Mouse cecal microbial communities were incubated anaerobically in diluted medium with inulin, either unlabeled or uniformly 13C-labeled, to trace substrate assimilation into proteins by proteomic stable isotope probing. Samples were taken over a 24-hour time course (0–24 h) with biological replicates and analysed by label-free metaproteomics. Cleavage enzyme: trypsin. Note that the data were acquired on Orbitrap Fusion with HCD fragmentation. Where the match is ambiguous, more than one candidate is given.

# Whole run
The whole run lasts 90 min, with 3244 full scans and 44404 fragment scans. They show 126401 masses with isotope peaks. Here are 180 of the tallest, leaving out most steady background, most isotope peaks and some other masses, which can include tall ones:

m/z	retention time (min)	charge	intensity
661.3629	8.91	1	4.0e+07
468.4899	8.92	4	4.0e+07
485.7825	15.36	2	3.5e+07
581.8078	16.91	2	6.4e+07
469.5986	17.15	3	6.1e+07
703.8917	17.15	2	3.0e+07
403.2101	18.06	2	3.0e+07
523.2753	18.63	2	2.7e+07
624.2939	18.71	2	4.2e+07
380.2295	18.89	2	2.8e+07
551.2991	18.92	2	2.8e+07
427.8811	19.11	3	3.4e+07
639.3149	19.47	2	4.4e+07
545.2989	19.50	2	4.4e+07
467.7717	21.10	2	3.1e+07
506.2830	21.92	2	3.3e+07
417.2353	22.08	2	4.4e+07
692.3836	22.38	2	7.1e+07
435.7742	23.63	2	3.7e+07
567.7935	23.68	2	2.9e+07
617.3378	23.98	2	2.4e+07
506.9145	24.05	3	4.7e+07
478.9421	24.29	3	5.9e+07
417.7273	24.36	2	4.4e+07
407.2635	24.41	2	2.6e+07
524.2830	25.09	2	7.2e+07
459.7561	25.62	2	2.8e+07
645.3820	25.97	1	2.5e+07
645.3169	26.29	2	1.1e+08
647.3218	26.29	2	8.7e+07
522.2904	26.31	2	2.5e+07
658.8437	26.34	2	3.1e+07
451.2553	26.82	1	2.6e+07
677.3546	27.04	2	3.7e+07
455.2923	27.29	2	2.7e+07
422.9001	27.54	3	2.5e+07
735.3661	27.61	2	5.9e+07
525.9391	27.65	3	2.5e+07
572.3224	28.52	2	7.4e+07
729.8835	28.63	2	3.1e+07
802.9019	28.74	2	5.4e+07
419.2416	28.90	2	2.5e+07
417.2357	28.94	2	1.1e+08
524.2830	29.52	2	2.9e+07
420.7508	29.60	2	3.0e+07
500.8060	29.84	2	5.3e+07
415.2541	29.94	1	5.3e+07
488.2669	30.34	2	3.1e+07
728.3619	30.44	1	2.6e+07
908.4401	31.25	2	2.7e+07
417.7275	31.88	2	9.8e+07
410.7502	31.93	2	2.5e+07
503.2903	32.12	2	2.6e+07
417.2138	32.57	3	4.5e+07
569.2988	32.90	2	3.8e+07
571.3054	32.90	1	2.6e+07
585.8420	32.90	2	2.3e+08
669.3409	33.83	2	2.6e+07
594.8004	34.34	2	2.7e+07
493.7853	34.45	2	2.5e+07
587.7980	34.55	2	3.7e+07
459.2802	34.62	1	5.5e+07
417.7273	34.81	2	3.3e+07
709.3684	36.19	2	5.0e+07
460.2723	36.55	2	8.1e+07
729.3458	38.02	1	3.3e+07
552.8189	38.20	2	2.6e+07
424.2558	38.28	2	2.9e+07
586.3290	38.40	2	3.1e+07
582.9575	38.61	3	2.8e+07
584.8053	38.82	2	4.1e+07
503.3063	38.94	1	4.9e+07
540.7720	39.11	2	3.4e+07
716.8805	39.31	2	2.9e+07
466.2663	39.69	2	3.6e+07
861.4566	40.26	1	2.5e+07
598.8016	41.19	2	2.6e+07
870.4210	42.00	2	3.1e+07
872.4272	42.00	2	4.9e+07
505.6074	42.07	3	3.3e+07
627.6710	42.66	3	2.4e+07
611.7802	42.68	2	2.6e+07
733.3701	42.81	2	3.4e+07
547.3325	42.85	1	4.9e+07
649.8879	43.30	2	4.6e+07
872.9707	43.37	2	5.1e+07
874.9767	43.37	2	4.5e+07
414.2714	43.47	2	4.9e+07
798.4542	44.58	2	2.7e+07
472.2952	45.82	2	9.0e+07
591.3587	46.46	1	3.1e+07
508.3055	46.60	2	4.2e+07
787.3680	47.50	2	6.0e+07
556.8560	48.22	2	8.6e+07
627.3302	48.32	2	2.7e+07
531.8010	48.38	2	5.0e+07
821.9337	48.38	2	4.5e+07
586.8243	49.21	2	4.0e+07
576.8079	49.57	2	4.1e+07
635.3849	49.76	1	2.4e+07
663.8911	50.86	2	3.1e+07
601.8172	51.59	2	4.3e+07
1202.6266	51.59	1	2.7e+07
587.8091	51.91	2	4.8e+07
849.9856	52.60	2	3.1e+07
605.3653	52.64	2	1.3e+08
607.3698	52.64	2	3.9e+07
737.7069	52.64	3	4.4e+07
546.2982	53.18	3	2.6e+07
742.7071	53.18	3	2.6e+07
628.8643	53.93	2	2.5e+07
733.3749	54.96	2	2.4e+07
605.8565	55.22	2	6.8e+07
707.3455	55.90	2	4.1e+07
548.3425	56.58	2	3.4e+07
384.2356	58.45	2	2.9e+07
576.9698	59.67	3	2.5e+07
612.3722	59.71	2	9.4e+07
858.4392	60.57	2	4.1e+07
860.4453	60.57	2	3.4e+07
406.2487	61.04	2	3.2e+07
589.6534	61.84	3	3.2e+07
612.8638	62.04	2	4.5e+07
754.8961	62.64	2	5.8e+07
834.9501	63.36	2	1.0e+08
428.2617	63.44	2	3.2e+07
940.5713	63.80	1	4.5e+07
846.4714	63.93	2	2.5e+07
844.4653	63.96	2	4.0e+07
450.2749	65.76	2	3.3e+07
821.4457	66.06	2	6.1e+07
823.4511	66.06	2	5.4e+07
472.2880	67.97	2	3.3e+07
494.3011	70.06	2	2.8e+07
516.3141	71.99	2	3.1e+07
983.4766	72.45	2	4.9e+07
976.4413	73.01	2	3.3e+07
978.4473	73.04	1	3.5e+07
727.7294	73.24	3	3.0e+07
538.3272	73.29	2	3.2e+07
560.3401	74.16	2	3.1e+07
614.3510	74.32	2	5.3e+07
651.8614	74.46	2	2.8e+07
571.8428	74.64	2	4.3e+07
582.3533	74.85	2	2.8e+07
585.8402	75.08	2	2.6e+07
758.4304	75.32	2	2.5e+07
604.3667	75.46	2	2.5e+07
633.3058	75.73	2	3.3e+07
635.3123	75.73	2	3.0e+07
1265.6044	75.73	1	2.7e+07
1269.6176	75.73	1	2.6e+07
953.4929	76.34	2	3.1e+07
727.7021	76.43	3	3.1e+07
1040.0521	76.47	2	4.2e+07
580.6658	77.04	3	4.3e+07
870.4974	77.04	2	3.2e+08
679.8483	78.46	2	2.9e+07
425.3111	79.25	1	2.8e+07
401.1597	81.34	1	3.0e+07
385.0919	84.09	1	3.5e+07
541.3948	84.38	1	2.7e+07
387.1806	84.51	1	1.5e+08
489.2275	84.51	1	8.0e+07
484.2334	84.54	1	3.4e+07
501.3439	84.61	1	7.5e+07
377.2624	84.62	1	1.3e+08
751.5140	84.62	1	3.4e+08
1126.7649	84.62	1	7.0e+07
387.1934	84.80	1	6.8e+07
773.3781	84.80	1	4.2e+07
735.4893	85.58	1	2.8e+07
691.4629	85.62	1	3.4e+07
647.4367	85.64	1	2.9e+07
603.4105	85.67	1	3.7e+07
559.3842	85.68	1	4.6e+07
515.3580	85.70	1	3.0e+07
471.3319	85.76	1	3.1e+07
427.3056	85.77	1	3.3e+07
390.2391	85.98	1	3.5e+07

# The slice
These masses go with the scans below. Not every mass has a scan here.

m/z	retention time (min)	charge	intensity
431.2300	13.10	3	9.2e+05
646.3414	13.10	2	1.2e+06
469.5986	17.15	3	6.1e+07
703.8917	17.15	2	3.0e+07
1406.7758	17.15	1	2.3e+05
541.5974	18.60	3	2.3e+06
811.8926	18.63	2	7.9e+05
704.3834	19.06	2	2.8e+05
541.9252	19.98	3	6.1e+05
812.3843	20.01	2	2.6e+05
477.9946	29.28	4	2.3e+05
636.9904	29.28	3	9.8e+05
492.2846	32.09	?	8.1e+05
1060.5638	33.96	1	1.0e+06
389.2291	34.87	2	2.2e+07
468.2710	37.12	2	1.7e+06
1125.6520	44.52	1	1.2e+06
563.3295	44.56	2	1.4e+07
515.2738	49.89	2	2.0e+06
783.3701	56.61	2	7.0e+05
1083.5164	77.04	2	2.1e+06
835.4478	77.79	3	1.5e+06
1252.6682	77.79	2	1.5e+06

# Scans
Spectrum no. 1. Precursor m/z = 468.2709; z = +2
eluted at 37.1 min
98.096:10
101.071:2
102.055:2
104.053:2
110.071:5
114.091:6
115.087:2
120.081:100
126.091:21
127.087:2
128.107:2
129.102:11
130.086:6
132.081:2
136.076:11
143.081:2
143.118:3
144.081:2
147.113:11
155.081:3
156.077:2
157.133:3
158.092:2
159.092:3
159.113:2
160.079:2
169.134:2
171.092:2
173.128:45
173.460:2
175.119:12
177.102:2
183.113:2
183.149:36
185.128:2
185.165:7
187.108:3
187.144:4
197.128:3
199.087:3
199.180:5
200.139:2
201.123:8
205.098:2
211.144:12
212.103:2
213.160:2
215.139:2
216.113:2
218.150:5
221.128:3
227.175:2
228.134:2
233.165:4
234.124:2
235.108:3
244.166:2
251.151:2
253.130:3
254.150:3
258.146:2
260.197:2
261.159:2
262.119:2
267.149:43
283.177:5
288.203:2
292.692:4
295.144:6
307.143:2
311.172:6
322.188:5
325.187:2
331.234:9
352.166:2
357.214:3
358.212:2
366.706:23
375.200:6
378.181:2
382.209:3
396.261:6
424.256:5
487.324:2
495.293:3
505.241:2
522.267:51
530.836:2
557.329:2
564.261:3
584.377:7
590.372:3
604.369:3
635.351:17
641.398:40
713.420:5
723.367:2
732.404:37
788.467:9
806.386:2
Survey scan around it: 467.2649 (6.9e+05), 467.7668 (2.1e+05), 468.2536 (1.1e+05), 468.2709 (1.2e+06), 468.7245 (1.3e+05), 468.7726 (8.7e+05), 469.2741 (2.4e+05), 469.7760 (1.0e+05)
Putative IDs:
#1 FFGPGVIAK - 0.99
Explained peaks: 120.081 [immonium F]; 129.102 [y1-18]; 130.086 [y1-17]; 147.113 [y1]; 200.139 [y2-18]; 201.123 [y2-17]; 212.103 [internal-GPG]; 218.150 [y2]; 244.166 [y5^2+]; 254.150 [internal-PGV]; 267.149 [a2]; 292.692 [y6^2+]; 295.144 [b2]; 311.172 [internal-GPGV]; 331.234 [y3]; 352.166 [b3]; 487.324 [y5]; 584.377 [y6]; 641.398 [y7]; 788.467 [y8]

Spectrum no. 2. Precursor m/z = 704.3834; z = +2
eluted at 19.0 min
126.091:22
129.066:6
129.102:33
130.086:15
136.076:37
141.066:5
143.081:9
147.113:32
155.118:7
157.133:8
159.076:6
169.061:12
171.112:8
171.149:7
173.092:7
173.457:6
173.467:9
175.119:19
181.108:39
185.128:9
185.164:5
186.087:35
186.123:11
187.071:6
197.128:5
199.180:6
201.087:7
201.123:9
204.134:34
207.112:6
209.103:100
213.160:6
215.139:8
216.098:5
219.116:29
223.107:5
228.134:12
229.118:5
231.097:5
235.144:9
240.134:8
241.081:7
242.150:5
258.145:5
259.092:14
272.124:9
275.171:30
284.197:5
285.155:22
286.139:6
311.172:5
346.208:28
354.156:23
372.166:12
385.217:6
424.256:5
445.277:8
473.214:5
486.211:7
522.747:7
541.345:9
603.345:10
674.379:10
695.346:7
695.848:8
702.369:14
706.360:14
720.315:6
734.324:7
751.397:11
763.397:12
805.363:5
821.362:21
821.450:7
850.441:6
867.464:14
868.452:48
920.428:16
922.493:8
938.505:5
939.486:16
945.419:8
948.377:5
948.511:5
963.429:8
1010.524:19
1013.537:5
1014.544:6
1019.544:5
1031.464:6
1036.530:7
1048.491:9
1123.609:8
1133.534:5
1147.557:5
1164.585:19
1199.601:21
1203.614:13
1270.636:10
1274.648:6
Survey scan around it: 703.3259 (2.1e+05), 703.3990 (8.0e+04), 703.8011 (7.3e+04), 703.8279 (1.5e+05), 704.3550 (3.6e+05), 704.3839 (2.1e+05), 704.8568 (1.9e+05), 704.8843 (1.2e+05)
Putative IDs:
#1 GQVLAAPGSIQ(+0.98)THK - 0.95
Explained peaks: 129.102 [y1-18]; 130.086 [y1-17]; 147.113 [y1]; 169.061 [b2-17]; 186.087 [b2]; 285.155 [b3]; 385.217 [y3]; 850.441 [y8-18]; 868.452 [y8]; 939.486 [y9]; 1010.524 [y10]; 1123.609 [y11]

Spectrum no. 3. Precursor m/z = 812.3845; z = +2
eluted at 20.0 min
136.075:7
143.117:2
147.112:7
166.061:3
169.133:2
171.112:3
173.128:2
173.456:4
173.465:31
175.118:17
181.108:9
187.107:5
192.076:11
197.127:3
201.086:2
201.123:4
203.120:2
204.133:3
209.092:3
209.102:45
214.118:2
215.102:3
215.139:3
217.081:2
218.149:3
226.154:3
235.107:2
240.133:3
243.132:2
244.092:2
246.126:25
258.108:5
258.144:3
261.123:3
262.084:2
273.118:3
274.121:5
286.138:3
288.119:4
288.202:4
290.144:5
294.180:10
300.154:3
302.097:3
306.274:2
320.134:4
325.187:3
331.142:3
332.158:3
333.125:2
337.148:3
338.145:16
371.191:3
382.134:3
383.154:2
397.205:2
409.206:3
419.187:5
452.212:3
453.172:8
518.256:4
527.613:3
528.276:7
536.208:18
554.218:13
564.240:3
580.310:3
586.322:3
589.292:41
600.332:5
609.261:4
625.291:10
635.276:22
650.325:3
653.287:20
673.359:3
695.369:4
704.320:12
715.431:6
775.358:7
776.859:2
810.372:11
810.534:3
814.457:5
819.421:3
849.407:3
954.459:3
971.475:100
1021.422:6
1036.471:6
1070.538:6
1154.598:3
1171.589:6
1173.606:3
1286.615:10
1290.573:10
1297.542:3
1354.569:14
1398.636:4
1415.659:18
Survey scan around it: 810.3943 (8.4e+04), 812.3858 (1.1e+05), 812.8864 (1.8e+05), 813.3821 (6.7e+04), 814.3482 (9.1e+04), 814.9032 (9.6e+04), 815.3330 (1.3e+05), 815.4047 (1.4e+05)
Putative IDs:
#1 AHEDTVPVAN(+0.98)GEIDR - 0.98
Explained peaks: 143.117 [internal-VA-28]; 169.133 [internal-VP-28]; 171.112 [internal-VA]; 173.128 [internal-TV-28]; 175.118 [y1]; 181.108 [a2]; 197.127 [internal-VP]; 201.123 [internal-TV]; 209.102 [b2]; 215.139 [internal-EI-28]; 217.081 [internal-DT]; 243.132 [internal-EI]; 244.092 [internal-AN(+0.98)G]; 273.118 [y2-17]; 286.138 [internal-VAN(+0.98)]; 290.144 [y2]; 300.154 [internal-GEI]; 302.097 [internal-N(+0.98)GE]; 320.134 [b3-18]; 338.145 [b3]; 382.134 [internal-HED]; 453.172 [b4]; 536.208 [b5-18]; 554.218 [b5]; 589.292 [y5]; 625.291 [a6]; 635.276 [b6-18]; 653.287 [b6]; 704.320 [y6]; 775.358 [y7]; 776.859 [y14^2+]; 849.407 [b8]; 971.475 [y9]; 1070.538 [y10]; 1171.589 [y11]; 1286.615 [y12]; 1398.636 [y13-17]; 1415.659 [y13]

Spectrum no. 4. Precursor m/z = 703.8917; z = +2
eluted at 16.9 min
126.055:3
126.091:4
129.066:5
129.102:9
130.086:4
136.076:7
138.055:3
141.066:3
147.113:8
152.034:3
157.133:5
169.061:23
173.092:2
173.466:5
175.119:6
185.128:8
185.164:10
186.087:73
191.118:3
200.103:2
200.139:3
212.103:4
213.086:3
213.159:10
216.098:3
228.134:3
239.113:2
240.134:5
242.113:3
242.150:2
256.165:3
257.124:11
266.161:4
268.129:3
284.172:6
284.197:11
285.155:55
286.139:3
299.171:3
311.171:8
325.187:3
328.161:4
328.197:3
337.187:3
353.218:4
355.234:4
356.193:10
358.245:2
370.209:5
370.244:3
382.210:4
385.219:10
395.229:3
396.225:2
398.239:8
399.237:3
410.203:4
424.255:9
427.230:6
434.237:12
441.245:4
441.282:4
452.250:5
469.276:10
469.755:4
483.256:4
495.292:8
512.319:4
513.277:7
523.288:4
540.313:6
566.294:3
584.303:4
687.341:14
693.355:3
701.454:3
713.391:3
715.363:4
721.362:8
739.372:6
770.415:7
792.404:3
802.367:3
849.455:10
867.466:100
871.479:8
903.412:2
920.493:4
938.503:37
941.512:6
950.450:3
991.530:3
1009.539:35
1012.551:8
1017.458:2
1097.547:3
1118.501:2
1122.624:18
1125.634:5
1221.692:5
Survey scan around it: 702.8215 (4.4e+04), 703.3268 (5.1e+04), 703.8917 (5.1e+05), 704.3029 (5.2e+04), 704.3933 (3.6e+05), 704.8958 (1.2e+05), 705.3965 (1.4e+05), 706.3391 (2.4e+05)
Relative to scan 2, the neutral mass is about 0.98 Da lighter. The peaks in common include that scan's b2, b3, y1 and y3. Moved by the same mass: that scan's y8 to 867.466, y9 to 938.503, y10 to 1009.539, y11 to 1122.624.
Putative IDs:
#1 GQVLAAPGSIQTHK - 0.99
Explained peaks: 129.102 [y1-18]; 130.086 [y1-17]; 147.113 [y1]; 157.133 [internal-LA-28]; 169.061 [b2-17]; 185.128 [internal-LA]; 185.164 [internal-VL-28]; 186.087 [b2]; 200.139 [internal-QV-28]; 213.159 [internal-VL]; 228.134 [internal-QV]; 239.113 [internal-TH]; 240.134 [internal-AAP]; 242.113 [internal-PGS]; 242.150 [internal-IQ]; 256.165 [internal-LAA]; 266.161 [y2-18]; 268.129 [b3-17]; 284.172 [y2]; 284.197 [internal-VLA]; 285.155 [b3]; 353.218 [internal-LAAP]; 355.234 [internal-VLAA]; 370.244 [a4]; 385.219 [y3]; 398.239 [b4]; 434.237 [y8^2+]; 441.282 [a5]; 452.250 [b5-17]; 469.276 [b5]; 469.755 [y9^2+]; 483.256 [internal-PGSIQ]; 512.319 [a6]; 513.277 [y4]; 523.288 [b6-17]; 540.313 [b6]; 584.303 [internal-PGSIQT]; 713.391 [y6]; 770.415 [y7]; 849.455 [y8-18]; 867.466 [y8]; 920.493 [y9-18]; 938.503 [y9]; 991.530 [y10-18]; 1009.539 [y10]; 1122.624 [y11]; 1221.692 [y12]

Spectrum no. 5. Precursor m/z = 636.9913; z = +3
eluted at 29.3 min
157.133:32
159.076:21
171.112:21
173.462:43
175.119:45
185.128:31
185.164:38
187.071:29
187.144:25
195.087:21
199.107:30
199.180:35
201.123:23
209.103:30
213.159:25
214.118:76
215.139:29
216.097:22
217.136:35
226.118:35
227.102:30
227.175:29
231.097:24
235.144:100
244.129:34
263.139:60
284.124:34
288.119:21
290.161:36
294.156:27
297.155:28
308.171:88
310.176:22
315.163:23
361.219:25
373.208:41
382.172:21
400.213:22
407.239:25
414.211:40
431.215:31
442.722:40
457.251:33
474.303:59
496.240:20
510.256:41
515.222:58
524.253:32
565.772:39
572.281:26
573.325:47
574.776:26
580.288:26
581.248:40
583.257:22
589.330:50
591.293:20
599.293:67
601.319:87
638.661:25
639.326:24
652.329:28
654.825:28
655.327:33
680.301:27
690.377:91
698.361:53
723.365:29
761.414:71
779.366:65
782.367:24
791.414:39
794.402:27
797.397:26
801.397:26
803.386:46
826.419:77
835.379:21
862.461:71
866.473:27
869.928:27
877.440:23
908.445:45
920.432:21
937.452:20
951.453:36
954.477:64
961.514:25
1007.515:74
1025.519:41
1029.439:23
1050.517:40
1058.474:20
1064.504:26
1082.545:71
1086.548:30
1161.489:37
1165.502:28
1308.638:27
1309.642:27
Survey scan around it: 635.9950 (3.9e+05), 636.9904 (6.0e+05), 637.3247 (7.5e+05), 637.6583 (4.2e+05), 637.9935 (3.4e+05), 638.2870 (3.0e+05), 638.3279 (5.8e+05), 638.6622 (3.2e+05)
Putative IDs:
#1 GLHVGHPEGYTATDIVSR - 0.99
Explained peaks: 171.112 [b2]; 175.119 [y1]; 284.124 [internal-PEG]; 288.119 [internal-ATD]; 290.161 [b3-18]; 294.156 [internal-HVG]; 308.171 [b3]; 361.219 [y3]; 407.239 [b4]; 414.211 [b8^2+]; 431.215 [internal-HVGH]; 442.722 [b9^2+]; 474.303 [y4]; 524.253 [b10^2+]; 565.772 [b11-18^2+]; 573.325 [a6]; 574.776 [b11^2+]; 580.288 [y16^3+]; 589.330 [y5]; 601.319 [b6]; 654.825 [y12^2+]; 655.327 [y12^2+ isotope]; 690.377 [y6]; 761.414 [y7]; 801.397 [y15^2+]; 862.461 [y8]; 869.928 [y16^2+]; 1007.515 [y9-18]; 1025.519 [y9]; 1082.545 [y10]; 1308.638 [y12]; 1309.642 [y12 isotope]

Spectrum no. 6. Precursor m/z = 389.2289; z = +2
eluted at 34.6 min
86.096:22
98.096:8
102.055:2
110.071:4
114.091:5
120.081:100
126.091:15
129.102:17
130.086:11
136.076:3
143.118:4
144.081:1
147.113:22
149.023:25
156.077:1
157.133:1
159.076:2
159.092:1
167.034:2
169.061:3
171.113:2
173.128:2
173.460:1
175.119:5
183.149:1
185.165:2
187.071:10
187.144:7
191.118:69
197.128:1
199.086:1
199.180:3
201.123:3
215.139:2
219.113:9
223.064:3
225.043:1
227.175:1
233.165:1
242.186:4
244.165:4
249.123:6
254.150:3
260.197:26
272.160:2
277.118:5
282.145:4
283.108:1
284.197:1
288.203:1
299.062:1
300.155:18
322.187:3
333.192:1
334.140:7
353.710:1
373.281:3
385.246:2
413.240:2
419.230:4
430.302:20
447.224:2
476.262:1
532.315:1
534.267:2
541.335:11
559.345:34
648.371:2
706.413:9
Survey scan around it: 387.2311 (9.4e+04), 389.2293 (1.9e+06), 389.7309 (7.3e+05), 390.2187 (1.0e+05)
Putative IDs:
#1 AFEGLLK - 0.60
#2 AFEGLIK - 0.35
The I/L forms fit the peaks equally well.
Explained peaks for the first candidate: 86.096 [immonium L/I]; 102.055 [immonium E]; 120.081 [immonium F]; 129.102 [y1-18]; 130.086 [y1-17]; 143.118 [internal-GL-28]; 147.113 [y1]; 159.076 [internal-EG-28]; 169.061 [internal-EG-18]; 171.113 [internal-GL]; 187.071 [internal-EG]; 191.118 [a2]; 199.180 [internal-LL-28]; 219.113 [b2]; 227.175 [internal-LL]; 242.186 [y2-18]; 249.123 [internal-FE-28]; 260.197 [y2]; 277.118 [internal-FE]; 282.145 [internal-EGL-18]; 284.197 [internal-GLL]; 300.155 [internal-EGL]; 334.140 [internal-FEG]; 353.710 [y6^2+]; 373.281 [y3]; 413.240 [internal-EGLL]; 430.302 [y4]; 447.224 [internal-FEGL]; 541.335 [y5-18]; 559.345 [y5]; 706.413 [y6]

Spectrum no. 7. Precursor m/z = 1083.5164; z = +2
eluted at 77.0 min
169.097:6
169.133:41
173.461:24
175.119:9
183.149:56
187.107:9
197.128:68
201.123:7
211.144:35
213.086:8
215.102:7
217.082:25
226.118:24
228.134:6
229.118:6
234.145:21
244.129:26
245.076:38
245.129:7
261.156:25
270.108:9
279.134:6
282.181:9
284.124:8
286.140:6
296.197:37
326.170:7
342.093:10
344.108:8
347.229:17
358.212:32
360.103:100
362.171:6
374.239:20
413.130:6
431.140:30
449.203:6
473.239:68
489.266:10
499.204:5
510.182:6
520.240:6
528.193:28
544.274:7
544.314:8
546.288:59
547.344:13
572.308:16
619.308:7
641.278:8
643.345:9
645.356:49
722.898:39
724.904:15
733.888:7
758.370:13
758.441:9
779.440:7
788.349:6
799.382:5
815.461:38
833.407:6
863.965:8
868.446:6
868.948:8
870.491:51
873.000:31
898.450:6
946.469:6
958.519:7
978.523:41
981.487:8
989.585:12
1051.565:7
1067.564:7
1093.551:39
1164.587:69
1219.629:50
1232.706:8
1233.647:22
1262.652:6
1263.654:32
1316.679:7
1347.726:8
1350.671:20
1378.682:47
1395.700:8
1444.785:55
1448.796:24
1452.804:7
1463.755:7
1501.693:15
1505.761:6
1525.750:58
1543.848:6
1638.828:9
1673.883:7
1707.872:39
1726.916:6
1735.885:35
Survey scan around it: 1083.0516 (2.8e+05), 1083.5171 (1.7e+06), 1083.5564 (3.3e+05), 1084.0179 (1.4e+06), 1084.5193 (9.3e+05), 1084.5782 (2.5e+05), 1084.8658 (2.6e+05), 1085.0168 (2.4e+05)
Putative IDs:
#1 DEDAPIFDVADYGIVGDLNK - 0.99
Explained peaks: 169.097 [internal-AP]; 183.149 [internal-PI-28]; 187.107 [internal-DV-28]; 201.123 [internal-DL-28]; 211.144 [internal-PI]; 215.102 [internal-DV]; 217.082 [a2]; 228.134 [internal-LN]; 229.118 [internal-DL]; 244.129 [y2-17]; 245.076 [b2]; 261.156 [y2]; 282.181 [internal-API]; 284.124 [internal-DAP]; 286.140 [internal-DVA]; 342.093 [b3-18]; 358.212 [internal-PIF]; 360.103 [b3]; 362.171 [internal-FDV]; 374.239 [y3]; 413.130 [b4-18]; 431.140 [b4]; 449.203 [internal-VADY]; 473.239 [internal-PIFD]; 489.266 [y4]; 510.182 [b5-18]; 528.193 [b5]; 546.288 [y5]; 572.308 [internal-PIFDV]; 641.278 [b6]; 643.345 [internal-PIFDVA]; 645.356 [y6]; 758.441 [y7]; 788.349 [b7]; 815.461 [y8]; 868.446 [y16^2+]; 868.948 [y16^2+ isotope]; 978.523 [y9]; 1093.551 [y10]; 1164.587 [y11]; 1263.654 [y12]; 1378.682 [y13]; 1525.750 [y14]; 1638.828 [y15]; 1735.885 [y16]

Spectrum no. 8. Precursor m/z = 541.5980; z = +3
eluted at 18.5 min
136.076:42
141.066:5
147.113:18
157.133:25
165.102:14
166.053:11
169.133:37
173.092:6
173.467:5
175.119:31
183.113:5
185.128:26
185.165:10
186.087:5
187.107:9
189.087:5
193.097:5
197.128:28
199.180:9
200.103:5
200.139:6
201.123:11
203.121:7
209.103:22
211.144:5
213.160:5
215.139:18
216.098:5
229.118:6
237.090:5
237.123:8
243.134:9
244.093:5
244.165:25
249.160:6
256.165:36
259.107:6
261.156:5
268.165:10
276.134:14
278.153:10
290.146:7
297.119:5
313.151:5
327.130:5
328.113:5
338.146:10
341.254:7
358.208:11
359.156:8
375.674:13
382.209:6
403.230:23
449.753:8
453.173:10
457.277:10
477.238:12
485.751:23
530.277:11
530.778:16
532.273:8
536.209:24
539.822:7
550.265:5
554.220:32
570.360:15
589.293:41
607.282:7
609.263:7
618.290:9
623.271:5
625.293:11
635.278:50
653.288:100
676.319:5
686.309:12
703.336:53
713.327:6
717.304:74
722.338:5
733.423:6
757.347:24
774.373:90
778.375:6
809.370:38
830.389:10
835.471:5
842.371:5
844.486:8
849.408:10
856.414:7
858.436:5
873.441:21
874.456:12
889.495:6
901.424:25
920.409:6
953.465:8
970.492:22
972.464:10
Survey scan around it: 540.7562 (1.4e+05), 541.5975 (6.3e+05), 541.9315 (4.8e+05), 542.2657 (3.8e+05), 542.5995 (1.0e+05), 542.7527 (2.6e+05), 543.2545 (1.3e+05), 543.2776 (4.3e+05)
Relative to scan 3, this peptide measures about 0.98 Da lighter. Shared peaks include that scan's b3, b4, b5, b6, b8, y1, y2 and y5. Moved by the same mass: that scan's y6 to 703.336, y7 to 774.373, y9 to 970.492.
Putative IDs:
#1 AHEDTVPVANGEIDR - 0.99
Explained peaks: 169.133 [internal-VP-28]; 175.119 [y1]; 183.113 [internal-TV-18]; 186.087 [internal-AN]; 197.128 [internal-VP]; 201.123 [internal-TV]; 209.103 [b2]; 215.139 [internal-EI-28]; 229.118 [internal-ID]; 243.134 [internal-EI]; 268.165 [internal-PVA]; 290.146 [y2]; 338.146 [b3]; 375.674 [b7^2+]; 382.209 [internal-PVAN]; 403.230 [y3]; 453.173 [b4]; 477.238 [y9-17^2+]; 485.751 [y9^2+]; 532.273 [y4]; 536.209 [b5-18]; 554.220 [b5]; 589.293 [y5]; 625.293 [a6]; 635.278 [b6-18]; 653.288 [b6]; 686.309 [y6-17]; 703.336 [y6]; 757.347 [y7-17]; 774.373 [y7]; 849.408 [b8]; 856.414 [y8-17]; 873.441 [y8]; 953.465 [y9-17]; 970.492 [y9]

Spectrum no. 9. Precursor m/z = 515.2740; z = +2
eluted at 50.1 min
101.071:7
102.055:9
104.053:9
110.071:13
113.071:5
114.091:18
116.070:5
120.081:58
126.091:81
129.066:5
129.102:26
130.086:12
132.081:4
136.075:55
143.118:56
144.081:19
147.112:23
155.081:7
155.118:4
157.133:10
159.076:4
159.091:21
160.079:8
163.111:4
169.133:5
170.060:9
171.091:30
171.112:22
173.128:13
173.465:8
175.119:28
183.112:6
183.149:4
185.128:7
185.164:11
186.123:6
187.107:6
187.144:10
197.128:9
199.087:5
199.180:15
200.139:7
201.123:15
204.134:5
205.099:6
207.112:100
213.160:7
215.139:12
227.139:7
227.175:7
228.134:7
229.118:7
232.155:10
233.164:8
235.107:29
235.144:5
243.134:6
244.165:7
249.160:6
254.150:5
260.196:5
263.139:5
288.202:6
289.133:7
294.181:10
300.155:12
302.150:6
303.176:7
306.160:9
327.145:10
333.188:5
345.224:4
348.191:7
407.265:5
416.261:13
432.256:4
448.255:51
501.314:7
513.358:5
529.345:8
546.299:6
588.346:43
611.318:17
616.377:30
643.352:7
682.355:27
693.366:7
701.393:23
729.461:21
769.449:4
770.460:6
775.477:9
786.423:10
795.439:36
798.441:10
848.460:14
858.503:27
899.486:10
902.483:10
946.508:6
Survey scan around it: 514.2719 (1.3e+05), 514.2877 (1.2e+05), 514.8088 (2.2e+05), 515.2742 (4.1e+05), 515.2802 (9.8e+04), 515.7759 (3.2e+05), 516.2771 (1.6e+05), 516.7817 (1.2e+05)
Putative IDs:
#1 SFLAYPGFK - 0.99
Explained peaks: 120.081 [immonium F]; 129.102 [y1-18]; 130.086 [y1-17]; 136.075 [immonium Y]; 147.112 [y1]; 207.112 [a2]; 235.107 [b2]; 294.181 [y2]; 302.150 [internal-PGF]; 306.160 [y5^2+]; 348.191 [b3]; 448.255 [y4]; 611.318 [y5]; 682.355 [y6]; 795.439 [y7]

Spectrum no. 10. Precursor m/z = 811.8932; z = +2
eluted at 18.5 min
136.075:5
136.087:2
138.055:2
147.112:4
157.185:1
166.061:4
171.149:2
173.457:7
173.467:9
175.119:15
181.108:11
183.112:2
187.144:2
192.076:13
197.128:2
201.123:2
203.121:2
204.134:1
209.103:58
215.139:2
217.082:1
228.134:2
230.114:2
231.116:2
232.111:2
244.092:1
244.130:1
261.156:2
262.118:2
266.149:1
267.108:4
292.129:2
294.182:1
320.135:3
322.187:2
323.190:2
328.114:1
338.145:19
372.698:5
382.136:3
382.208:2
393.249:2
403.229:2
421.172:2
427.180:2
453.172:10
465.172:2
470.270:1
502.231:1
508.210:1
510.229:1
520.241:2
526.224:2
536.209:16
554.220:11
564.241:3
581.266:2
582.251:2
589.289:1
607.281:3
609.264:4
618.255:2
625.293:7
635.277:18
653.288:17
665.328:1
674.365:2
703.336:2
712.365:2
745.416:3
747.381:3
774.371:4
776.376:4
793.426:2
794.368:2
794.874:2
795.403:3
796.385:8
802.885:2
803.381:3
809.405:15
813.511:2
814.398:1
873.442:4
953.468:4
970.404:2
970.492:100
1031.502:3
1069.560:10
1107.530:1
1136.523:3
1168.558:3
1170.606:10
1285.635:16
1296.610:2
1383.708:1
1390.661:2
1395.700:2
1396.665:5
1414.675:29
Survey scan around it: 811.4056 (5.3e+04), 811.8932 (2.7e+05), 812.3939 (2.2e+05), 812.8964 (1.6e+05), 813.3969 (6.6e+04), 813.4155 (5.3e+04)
Same neutral mass as scan 8, at another charge and at about the same time. The peaks in common include that scan's b6, y1, y3, y5, y6, y7, y8 and y9.
Putative IDs:
#1 AHEDTVPVANGEIDR - 0.99
Explained peaks: 175.119 [y1]; 181.108 [a2]; 183.112 [internal-TV-18]; 197.128 [internal-VP]; 201.123 [internal-TV]; 209.103 [b2]; 217.082 [internal-DT]; 267.108 [internal-HE]; 320.135 [b3-18]; 338.145 [b3]; 382.136 [internal-HED]; 382.208 [internal-PVAN]; 403.229 [y3]; 453.172 [b4]; 526.224 [a5]; 536.209 [b5-18]; 554.220 [b5]; 589.289 [y5]; 625.293 [a6]; 635.277 [b6-18]; 653.288 [b6]; 703.336 [y6]; 774.371 [y7]; 776.376 [y14^2+]; 802.885 [precursor-18^2+]; 803.381 [precursor-17^2+]; 873.442 [y8]; 953.468 [y9-17]; 970.492 [y9]; 1069.560 [y10]; 1170.606 [y11]; 1285.635 [y12]; 1396.665 [y13-18]; 1414.675 [y13]

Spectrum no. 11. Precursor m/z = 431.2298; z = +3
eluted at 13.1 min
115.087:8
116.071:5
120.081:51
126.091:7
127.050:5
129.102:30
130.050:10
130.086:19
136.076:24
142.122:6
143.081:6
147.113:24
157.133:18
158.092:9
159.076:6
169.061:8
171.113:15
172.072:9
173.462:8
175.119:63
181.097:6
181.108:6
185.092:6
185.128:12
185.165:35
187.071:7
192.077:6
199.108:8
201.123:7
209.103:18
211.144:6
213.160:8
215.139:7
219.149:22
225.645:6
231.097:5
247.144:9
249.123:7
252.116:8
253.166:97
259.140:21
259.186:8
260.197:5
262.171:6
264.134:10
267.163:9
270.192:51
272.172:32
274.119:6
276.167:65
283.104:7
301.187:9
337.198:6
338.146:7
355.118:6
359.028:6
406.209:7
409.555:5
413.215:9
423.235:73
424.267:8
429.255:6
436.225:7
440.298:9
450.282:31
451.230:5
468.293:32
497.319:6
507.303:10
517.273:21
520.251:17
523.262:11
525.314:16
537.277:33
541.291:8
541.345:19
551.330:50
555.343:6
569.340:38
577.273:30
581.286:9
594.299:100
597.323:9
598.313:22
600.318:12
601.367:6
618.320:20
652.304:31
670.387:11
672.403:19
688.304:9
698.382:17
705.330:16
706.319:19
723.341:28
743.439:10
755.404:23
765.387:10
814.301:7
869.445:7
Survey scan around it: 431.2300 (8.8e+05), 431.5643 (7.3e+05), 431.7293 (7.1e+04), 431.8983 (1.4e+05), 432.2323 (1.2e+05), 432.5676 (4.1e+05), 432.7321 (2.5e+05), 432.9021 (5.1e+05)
Putative IDs:
#1 LRPTTEGNFTR - 0.99
Explained peaks: 120.081 [immonium F]; 158.092 [y1-17]; 159.076 [internal-EG-28]; 169.061 [internal-EG-18]; 171.113 [internal-PT-28]; 172.072 [internal-GN]; 175.119 [y1]; 181.097 [internal-PT-18]; 187.071 [internal-EG]; 199.108 [internal-PT]; 225.645 [b4-18^2+]; 231.097 [internal-TE]; 249.123 [internal-FT]; 253.166 [b2-17]; 259.140 [y2-17]; 270.192 [b2]; 276.167 [y2]; 406.209 [y3-17]; 423.235 [y3]; 440.298 [a4]; 450.282 [b4-18]; 468.293 [b4]; 520.251 [y4-17]; 537.277 [y4]; 541.345 [a5]; 551.330 [b5-18]; 569.340 [b5]; 577.273 [y5-17]; 581.286 [y10-17^2+]; 594.299 [y5]; 670.387 [a6]; 698.382 [b6]; 705.330 [y6-18]; 706.319 [y6-17]; 723.341 [y6]; 755.404 [b7]; 869.445 [b8]

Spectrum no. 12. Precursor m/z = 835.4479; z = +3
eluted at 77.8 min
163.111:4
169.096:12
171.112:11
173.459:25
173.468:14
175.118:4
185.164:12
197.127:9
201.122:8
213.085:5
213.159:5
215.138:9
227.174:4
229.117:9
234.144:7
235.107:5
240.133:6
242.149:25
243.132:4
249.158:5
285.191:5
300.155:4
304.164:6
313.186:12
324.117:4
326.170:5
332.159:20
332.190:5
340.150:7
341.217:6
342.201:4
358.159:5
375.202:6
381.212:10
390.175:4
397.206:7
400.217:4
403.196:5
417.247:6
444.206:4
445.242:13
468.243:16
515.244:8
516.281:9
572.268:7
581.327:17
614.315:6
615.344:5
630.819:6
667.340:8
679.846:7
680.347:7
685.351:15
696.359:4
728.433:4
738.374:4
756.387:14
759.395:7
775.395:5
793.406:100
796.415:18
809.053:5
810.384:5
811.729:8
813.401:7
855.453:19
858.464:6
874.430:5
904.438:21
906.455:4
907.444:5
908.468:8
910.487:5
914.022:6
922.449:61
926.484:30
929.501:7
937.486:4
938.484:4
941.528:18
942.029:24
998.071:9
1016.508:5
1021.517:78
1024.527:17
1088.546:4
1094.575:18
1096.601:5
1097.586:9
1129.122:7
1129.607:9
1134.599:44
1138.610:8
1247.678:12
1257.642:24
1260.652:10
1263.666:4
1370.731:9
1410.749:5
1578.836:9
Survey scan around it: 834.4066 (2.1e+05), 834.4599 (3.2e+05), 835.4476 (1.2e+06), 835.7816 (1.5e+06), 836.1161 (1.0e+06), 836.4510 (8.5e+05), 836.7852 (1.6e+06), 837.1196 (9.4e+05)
Putative IDs:
#1 GIAASDGIAVAPAYLLVEPDLSFSK - 0.99
Explained peaks: 169.096 [internal-AP]; 171.112 [b2]; 185.164 [internal-LV-28]; 201.122 [internal-LS]; 213.085 [internal-PD]; 213.159 [internal-LV]; 227.174 [internal-LL]; 229.117 [internal-VE]; 234.144 [y2]; 235.107 [internal-AY]; 240.133 [internal-APA]; 242.149 [b3]; 285.191 [a4]; 313.186 [b4]; 326.170 [internal-VEP]; 332.159 [internal-PAY]; 341.217 [internal-GIAV]; 342.201 [internal-LVE]; 381.212 [y3]; 397.206 [y7^2+]; 400.217 [b5]; 403.196 [internal-APAY]; 445.242 [internal-PAYL]; 468.243 [y4]; 515.244 [b6]; 572.268 [b7]; 581.327 [y5]; 615.344 [y11-18^2+]; 667.340 [b8-18]; 685.351 [b8]; 696.359 [y6]; 738.374 [b9-18]; 756.387 [b9]; 775.395 [y7-18]; 793.406 [y7]; 855.453 [b10]; 904.438 [y8-18]; 910.487 [y17^2+]; 922.449 [y8]; 926.484 [b11]; 1021.517 [y9]; 1094.575 [b13]; 1134.599 [y10]; 1247.678 [y11]; 1257.642 [b14]; 1370.731 [b15]; 1410.749 [y12]; 1578.836 [y14]

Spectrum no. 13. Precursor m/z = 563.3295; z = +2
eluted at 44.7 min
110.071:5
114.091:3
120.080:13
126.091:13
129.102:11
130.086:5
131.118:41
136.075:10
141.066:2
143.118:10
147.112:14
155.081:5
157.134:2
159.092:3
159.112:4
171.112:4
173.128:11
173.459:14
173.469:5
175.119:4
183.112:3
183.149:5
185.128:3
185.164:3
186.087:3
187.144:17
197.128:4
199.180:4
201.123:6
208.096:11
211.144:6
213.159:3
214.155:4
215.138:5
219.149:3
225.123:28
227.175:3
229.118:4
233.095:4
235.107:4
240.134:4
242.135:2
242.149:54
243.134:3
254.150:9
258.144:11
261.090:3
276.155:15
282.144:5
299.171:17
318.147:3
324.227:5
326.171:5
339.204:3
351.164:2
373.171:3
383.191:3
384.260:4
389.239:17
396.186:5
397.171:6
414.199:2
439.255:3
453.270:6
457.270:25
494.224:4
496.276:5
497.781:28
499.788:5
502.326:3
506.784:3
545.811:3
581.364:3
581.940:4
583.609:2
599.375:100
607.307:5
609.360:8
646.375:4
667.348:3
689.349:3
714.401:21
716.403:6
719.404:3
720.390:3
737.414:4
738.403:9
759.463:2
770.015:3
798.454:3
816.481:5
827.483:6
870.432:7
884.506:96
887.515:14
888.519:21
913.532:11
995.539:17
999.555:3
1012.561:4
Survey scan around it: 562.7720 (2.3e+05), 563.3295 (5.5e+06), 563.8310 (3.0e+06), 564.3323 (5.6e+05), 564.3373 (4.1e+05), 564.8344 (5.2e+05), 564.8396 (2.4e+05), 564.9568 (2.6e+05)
Putative IDs:
#1 IQGIDPLLEK - 0.99
Explained peaks: 129.102 [y1-18]; 130.086 [y1-17]; 143.118 [internal-GI-28]; 147.112 [y1]; 171.112 [internal-GI]; 183.149 [internal-PL-28]; 186.087 [internal-QG]; 199.180 [internal-LL-28]; 201.123 [internal-ID-28]; 211.144 [internal-PL]; 214.155 [a2]; 215.138 [internal-LE-28]; 225.123 [b2-17]; 227.175 [internal-LL]; 229.118 [internal-ID]; 242.149 [b2]; 243.134 [internal-LE]; 258.144 [y2-18]; 276.155 [y2]; 282.144 [b3-17]; 299.171 [b3]; 324.227 [internal-PLL]; 326.171 [internal-IDP]; 383.191 [internal-GIDP]; 389.239 [y3]; 414.199 [internal-QGID]; 439.255 [internal-IDPL]; 453.270 [internal-PLLE]; 497.781 [y9-18^2+]; 502.326 [y4]; 506.784 [y9^2+]; 581.364 [y5-18]; 599.375 [y5]; 607.307 [b6-17]; 714.401 [y6]; 719.404 [b7-18]; 720.390 [b7-17]; 737.414 [b7]; 827.483 [y7]; 884.506 [y8]; 995.539 [y9-17]; 1012.561 [y9]

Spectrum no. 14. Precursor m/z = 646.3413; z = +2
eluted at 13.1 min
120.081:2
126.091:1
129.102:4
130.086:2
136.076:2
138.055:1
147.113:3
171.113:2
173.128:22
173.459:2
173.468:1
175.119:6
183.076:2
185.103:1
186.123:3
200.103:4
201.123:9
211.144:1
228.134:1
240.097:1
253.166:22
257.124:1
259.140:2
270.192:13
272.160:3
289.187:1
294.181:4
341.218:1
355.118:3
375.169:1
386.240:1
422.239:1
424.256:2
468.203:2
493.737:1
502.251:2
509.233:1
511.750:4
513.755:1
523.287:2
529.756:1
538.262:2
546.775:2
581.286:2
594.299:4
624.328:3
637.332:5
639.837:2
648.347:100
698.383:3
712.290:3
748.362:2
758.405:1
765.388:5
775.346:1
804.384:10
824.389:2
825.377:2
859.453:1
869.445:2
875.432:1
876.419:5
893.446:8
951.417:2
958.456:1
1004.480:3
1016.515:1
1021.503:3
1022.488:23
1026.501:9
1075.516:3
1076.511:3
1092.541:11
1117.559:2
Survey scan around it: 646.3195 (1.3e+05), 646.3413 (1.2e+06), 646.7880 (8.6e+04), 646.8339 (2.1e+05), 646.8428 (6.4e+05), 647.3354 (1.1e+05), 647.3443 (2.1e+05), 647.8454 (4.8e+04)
Same neutral mass as scan 11, in a different charge state and at about the same time. The peaks in common include scan 11's b2, b6, b8, y1 and y5.
Putative IDs:
#1 LRPTTEGNFTR - 0.99
Explained peaks: 120.081 [immonium F]; 175.119 [y1]; 253.166 [b2-17]; 259.140 [y2-17]; 270.192 [b2]; 511.750 [y9^2+]; 581.286 [y10-17^2+]; 594.299 [y5]; 637.332 [precursor-18^2+]; 698.383 [b6]; 824.389 [y7]; 869.445 [b8]; 1004.480 [y9-18]; 1016.515 [b9]; 1022.488 [y9]; 1117.559 [b10]
Further peaks fit a co-eluting peptide: SIAQQQNTQFK (2+), giving 147.113 [y1]; 201.123 [b2]; 272.160 [b3]; 294.181 [y2]; 422.239 [y3]; 523.287 [y4]; 765.388 [y6]; 893.446 [y7]; 1021.503 [y8]; 1092.541 [y9]

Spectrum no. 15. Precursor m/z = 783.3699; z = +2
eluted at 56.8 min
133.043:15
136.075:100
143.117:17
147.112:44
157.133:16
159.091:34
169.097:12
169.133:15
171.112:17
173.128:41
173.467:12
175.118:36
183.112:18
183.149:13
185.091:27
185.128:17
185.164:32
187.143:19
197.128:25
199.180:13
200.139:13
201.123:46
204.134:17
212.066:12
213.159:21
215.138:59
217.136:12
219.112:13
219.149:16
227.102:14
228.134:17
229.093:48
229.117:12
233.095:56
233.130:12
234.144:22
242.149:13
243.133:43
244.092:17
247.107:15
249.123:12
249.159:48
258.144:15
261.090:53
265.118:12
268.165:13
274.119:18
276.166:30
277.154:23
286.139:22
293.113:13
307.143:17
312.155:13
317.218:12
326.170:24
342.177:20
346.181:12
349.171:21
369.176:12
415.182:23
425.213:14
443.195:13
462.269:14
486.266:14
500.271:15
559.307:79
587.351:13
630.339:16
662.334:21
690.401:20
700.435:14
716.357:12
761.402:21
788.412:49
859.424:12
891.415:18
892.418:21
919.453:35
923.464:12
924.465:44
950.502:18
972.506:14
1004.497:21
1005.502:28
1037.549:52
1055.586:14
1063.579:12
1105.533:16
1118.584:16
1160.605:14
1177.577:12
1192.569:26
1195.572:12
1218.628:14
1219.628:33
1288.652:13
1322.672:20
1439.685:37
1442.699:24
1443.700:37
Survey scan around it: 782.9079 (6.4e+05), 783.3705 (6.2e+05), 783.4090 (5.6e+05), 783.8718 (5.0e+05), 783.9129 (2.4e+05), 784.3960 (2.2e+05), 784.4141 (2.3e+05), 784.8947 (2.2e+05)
Putative IDs:
#1 EMISWMGTAPIDSK - 0.99
Explained peaks: 147.112 [y1]; 159.091 [immonium W]; 233.095 [a2]; 234.144 [y2]; 261.090 [b2]; 326.170 [internal-PID]; 346.181 [a3]; 349.171 [y3]; 443.195 [b4-18]; 559.307 [y5]; 630.339 [y6]; 788.412 [y8]; 919.453 [y9]; 1105.533 [y10]; 1192.569 [y11]

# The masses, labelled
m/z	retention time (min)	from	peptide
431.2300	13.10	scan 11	LRPTTEGNFTR
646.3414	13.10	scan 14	LRPTTEGNFTR
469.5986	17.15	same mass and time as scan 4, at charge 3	GQVLAAPGSIQTHK
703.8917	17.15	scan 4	GQVLAAPGSIQTHK
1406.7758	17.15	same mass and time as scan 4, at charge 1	GQVLAAPGSIQTHK
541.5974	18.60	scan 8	AHEDTVPVANGEIDR
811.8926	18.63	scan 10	AHEDTVPVANGEIDR
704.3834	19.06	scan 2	GQVLAAPGSIQ(+0.98)THK
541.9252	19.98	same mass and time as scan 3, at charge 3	AHEDTVPVAN(+0.98)GEIDR
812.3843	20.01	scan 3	AHEDTVPVAN(+0.98)GEIDR
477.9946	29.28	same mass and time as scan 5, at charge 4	GLHVGHPEGYTATDIVSR
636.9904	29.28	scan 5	GLHVGHPEGYTATDIVSR
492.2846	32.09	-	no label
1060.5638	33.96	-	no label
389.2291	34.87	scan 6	AFEGLLK (I or L uncertain)
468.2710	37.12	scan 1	FFGPGVIAK
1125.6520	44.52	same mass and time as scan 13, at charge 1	IQGIDPLLEK
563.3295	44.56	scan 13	IQGIDPLLEK
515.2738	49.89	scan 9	SFLAYPGFK
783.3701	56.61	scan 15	EMISWMGTAPIDSK
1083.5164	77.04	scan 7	DEDAPIFDVADYGIVGDLNK
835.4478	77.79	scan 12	GIAASDGIAVAPAYLLVEPDLSFSK
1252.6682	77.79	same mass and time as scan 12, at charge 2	GIAASDGIAVAPAYLLVEPDLSFSK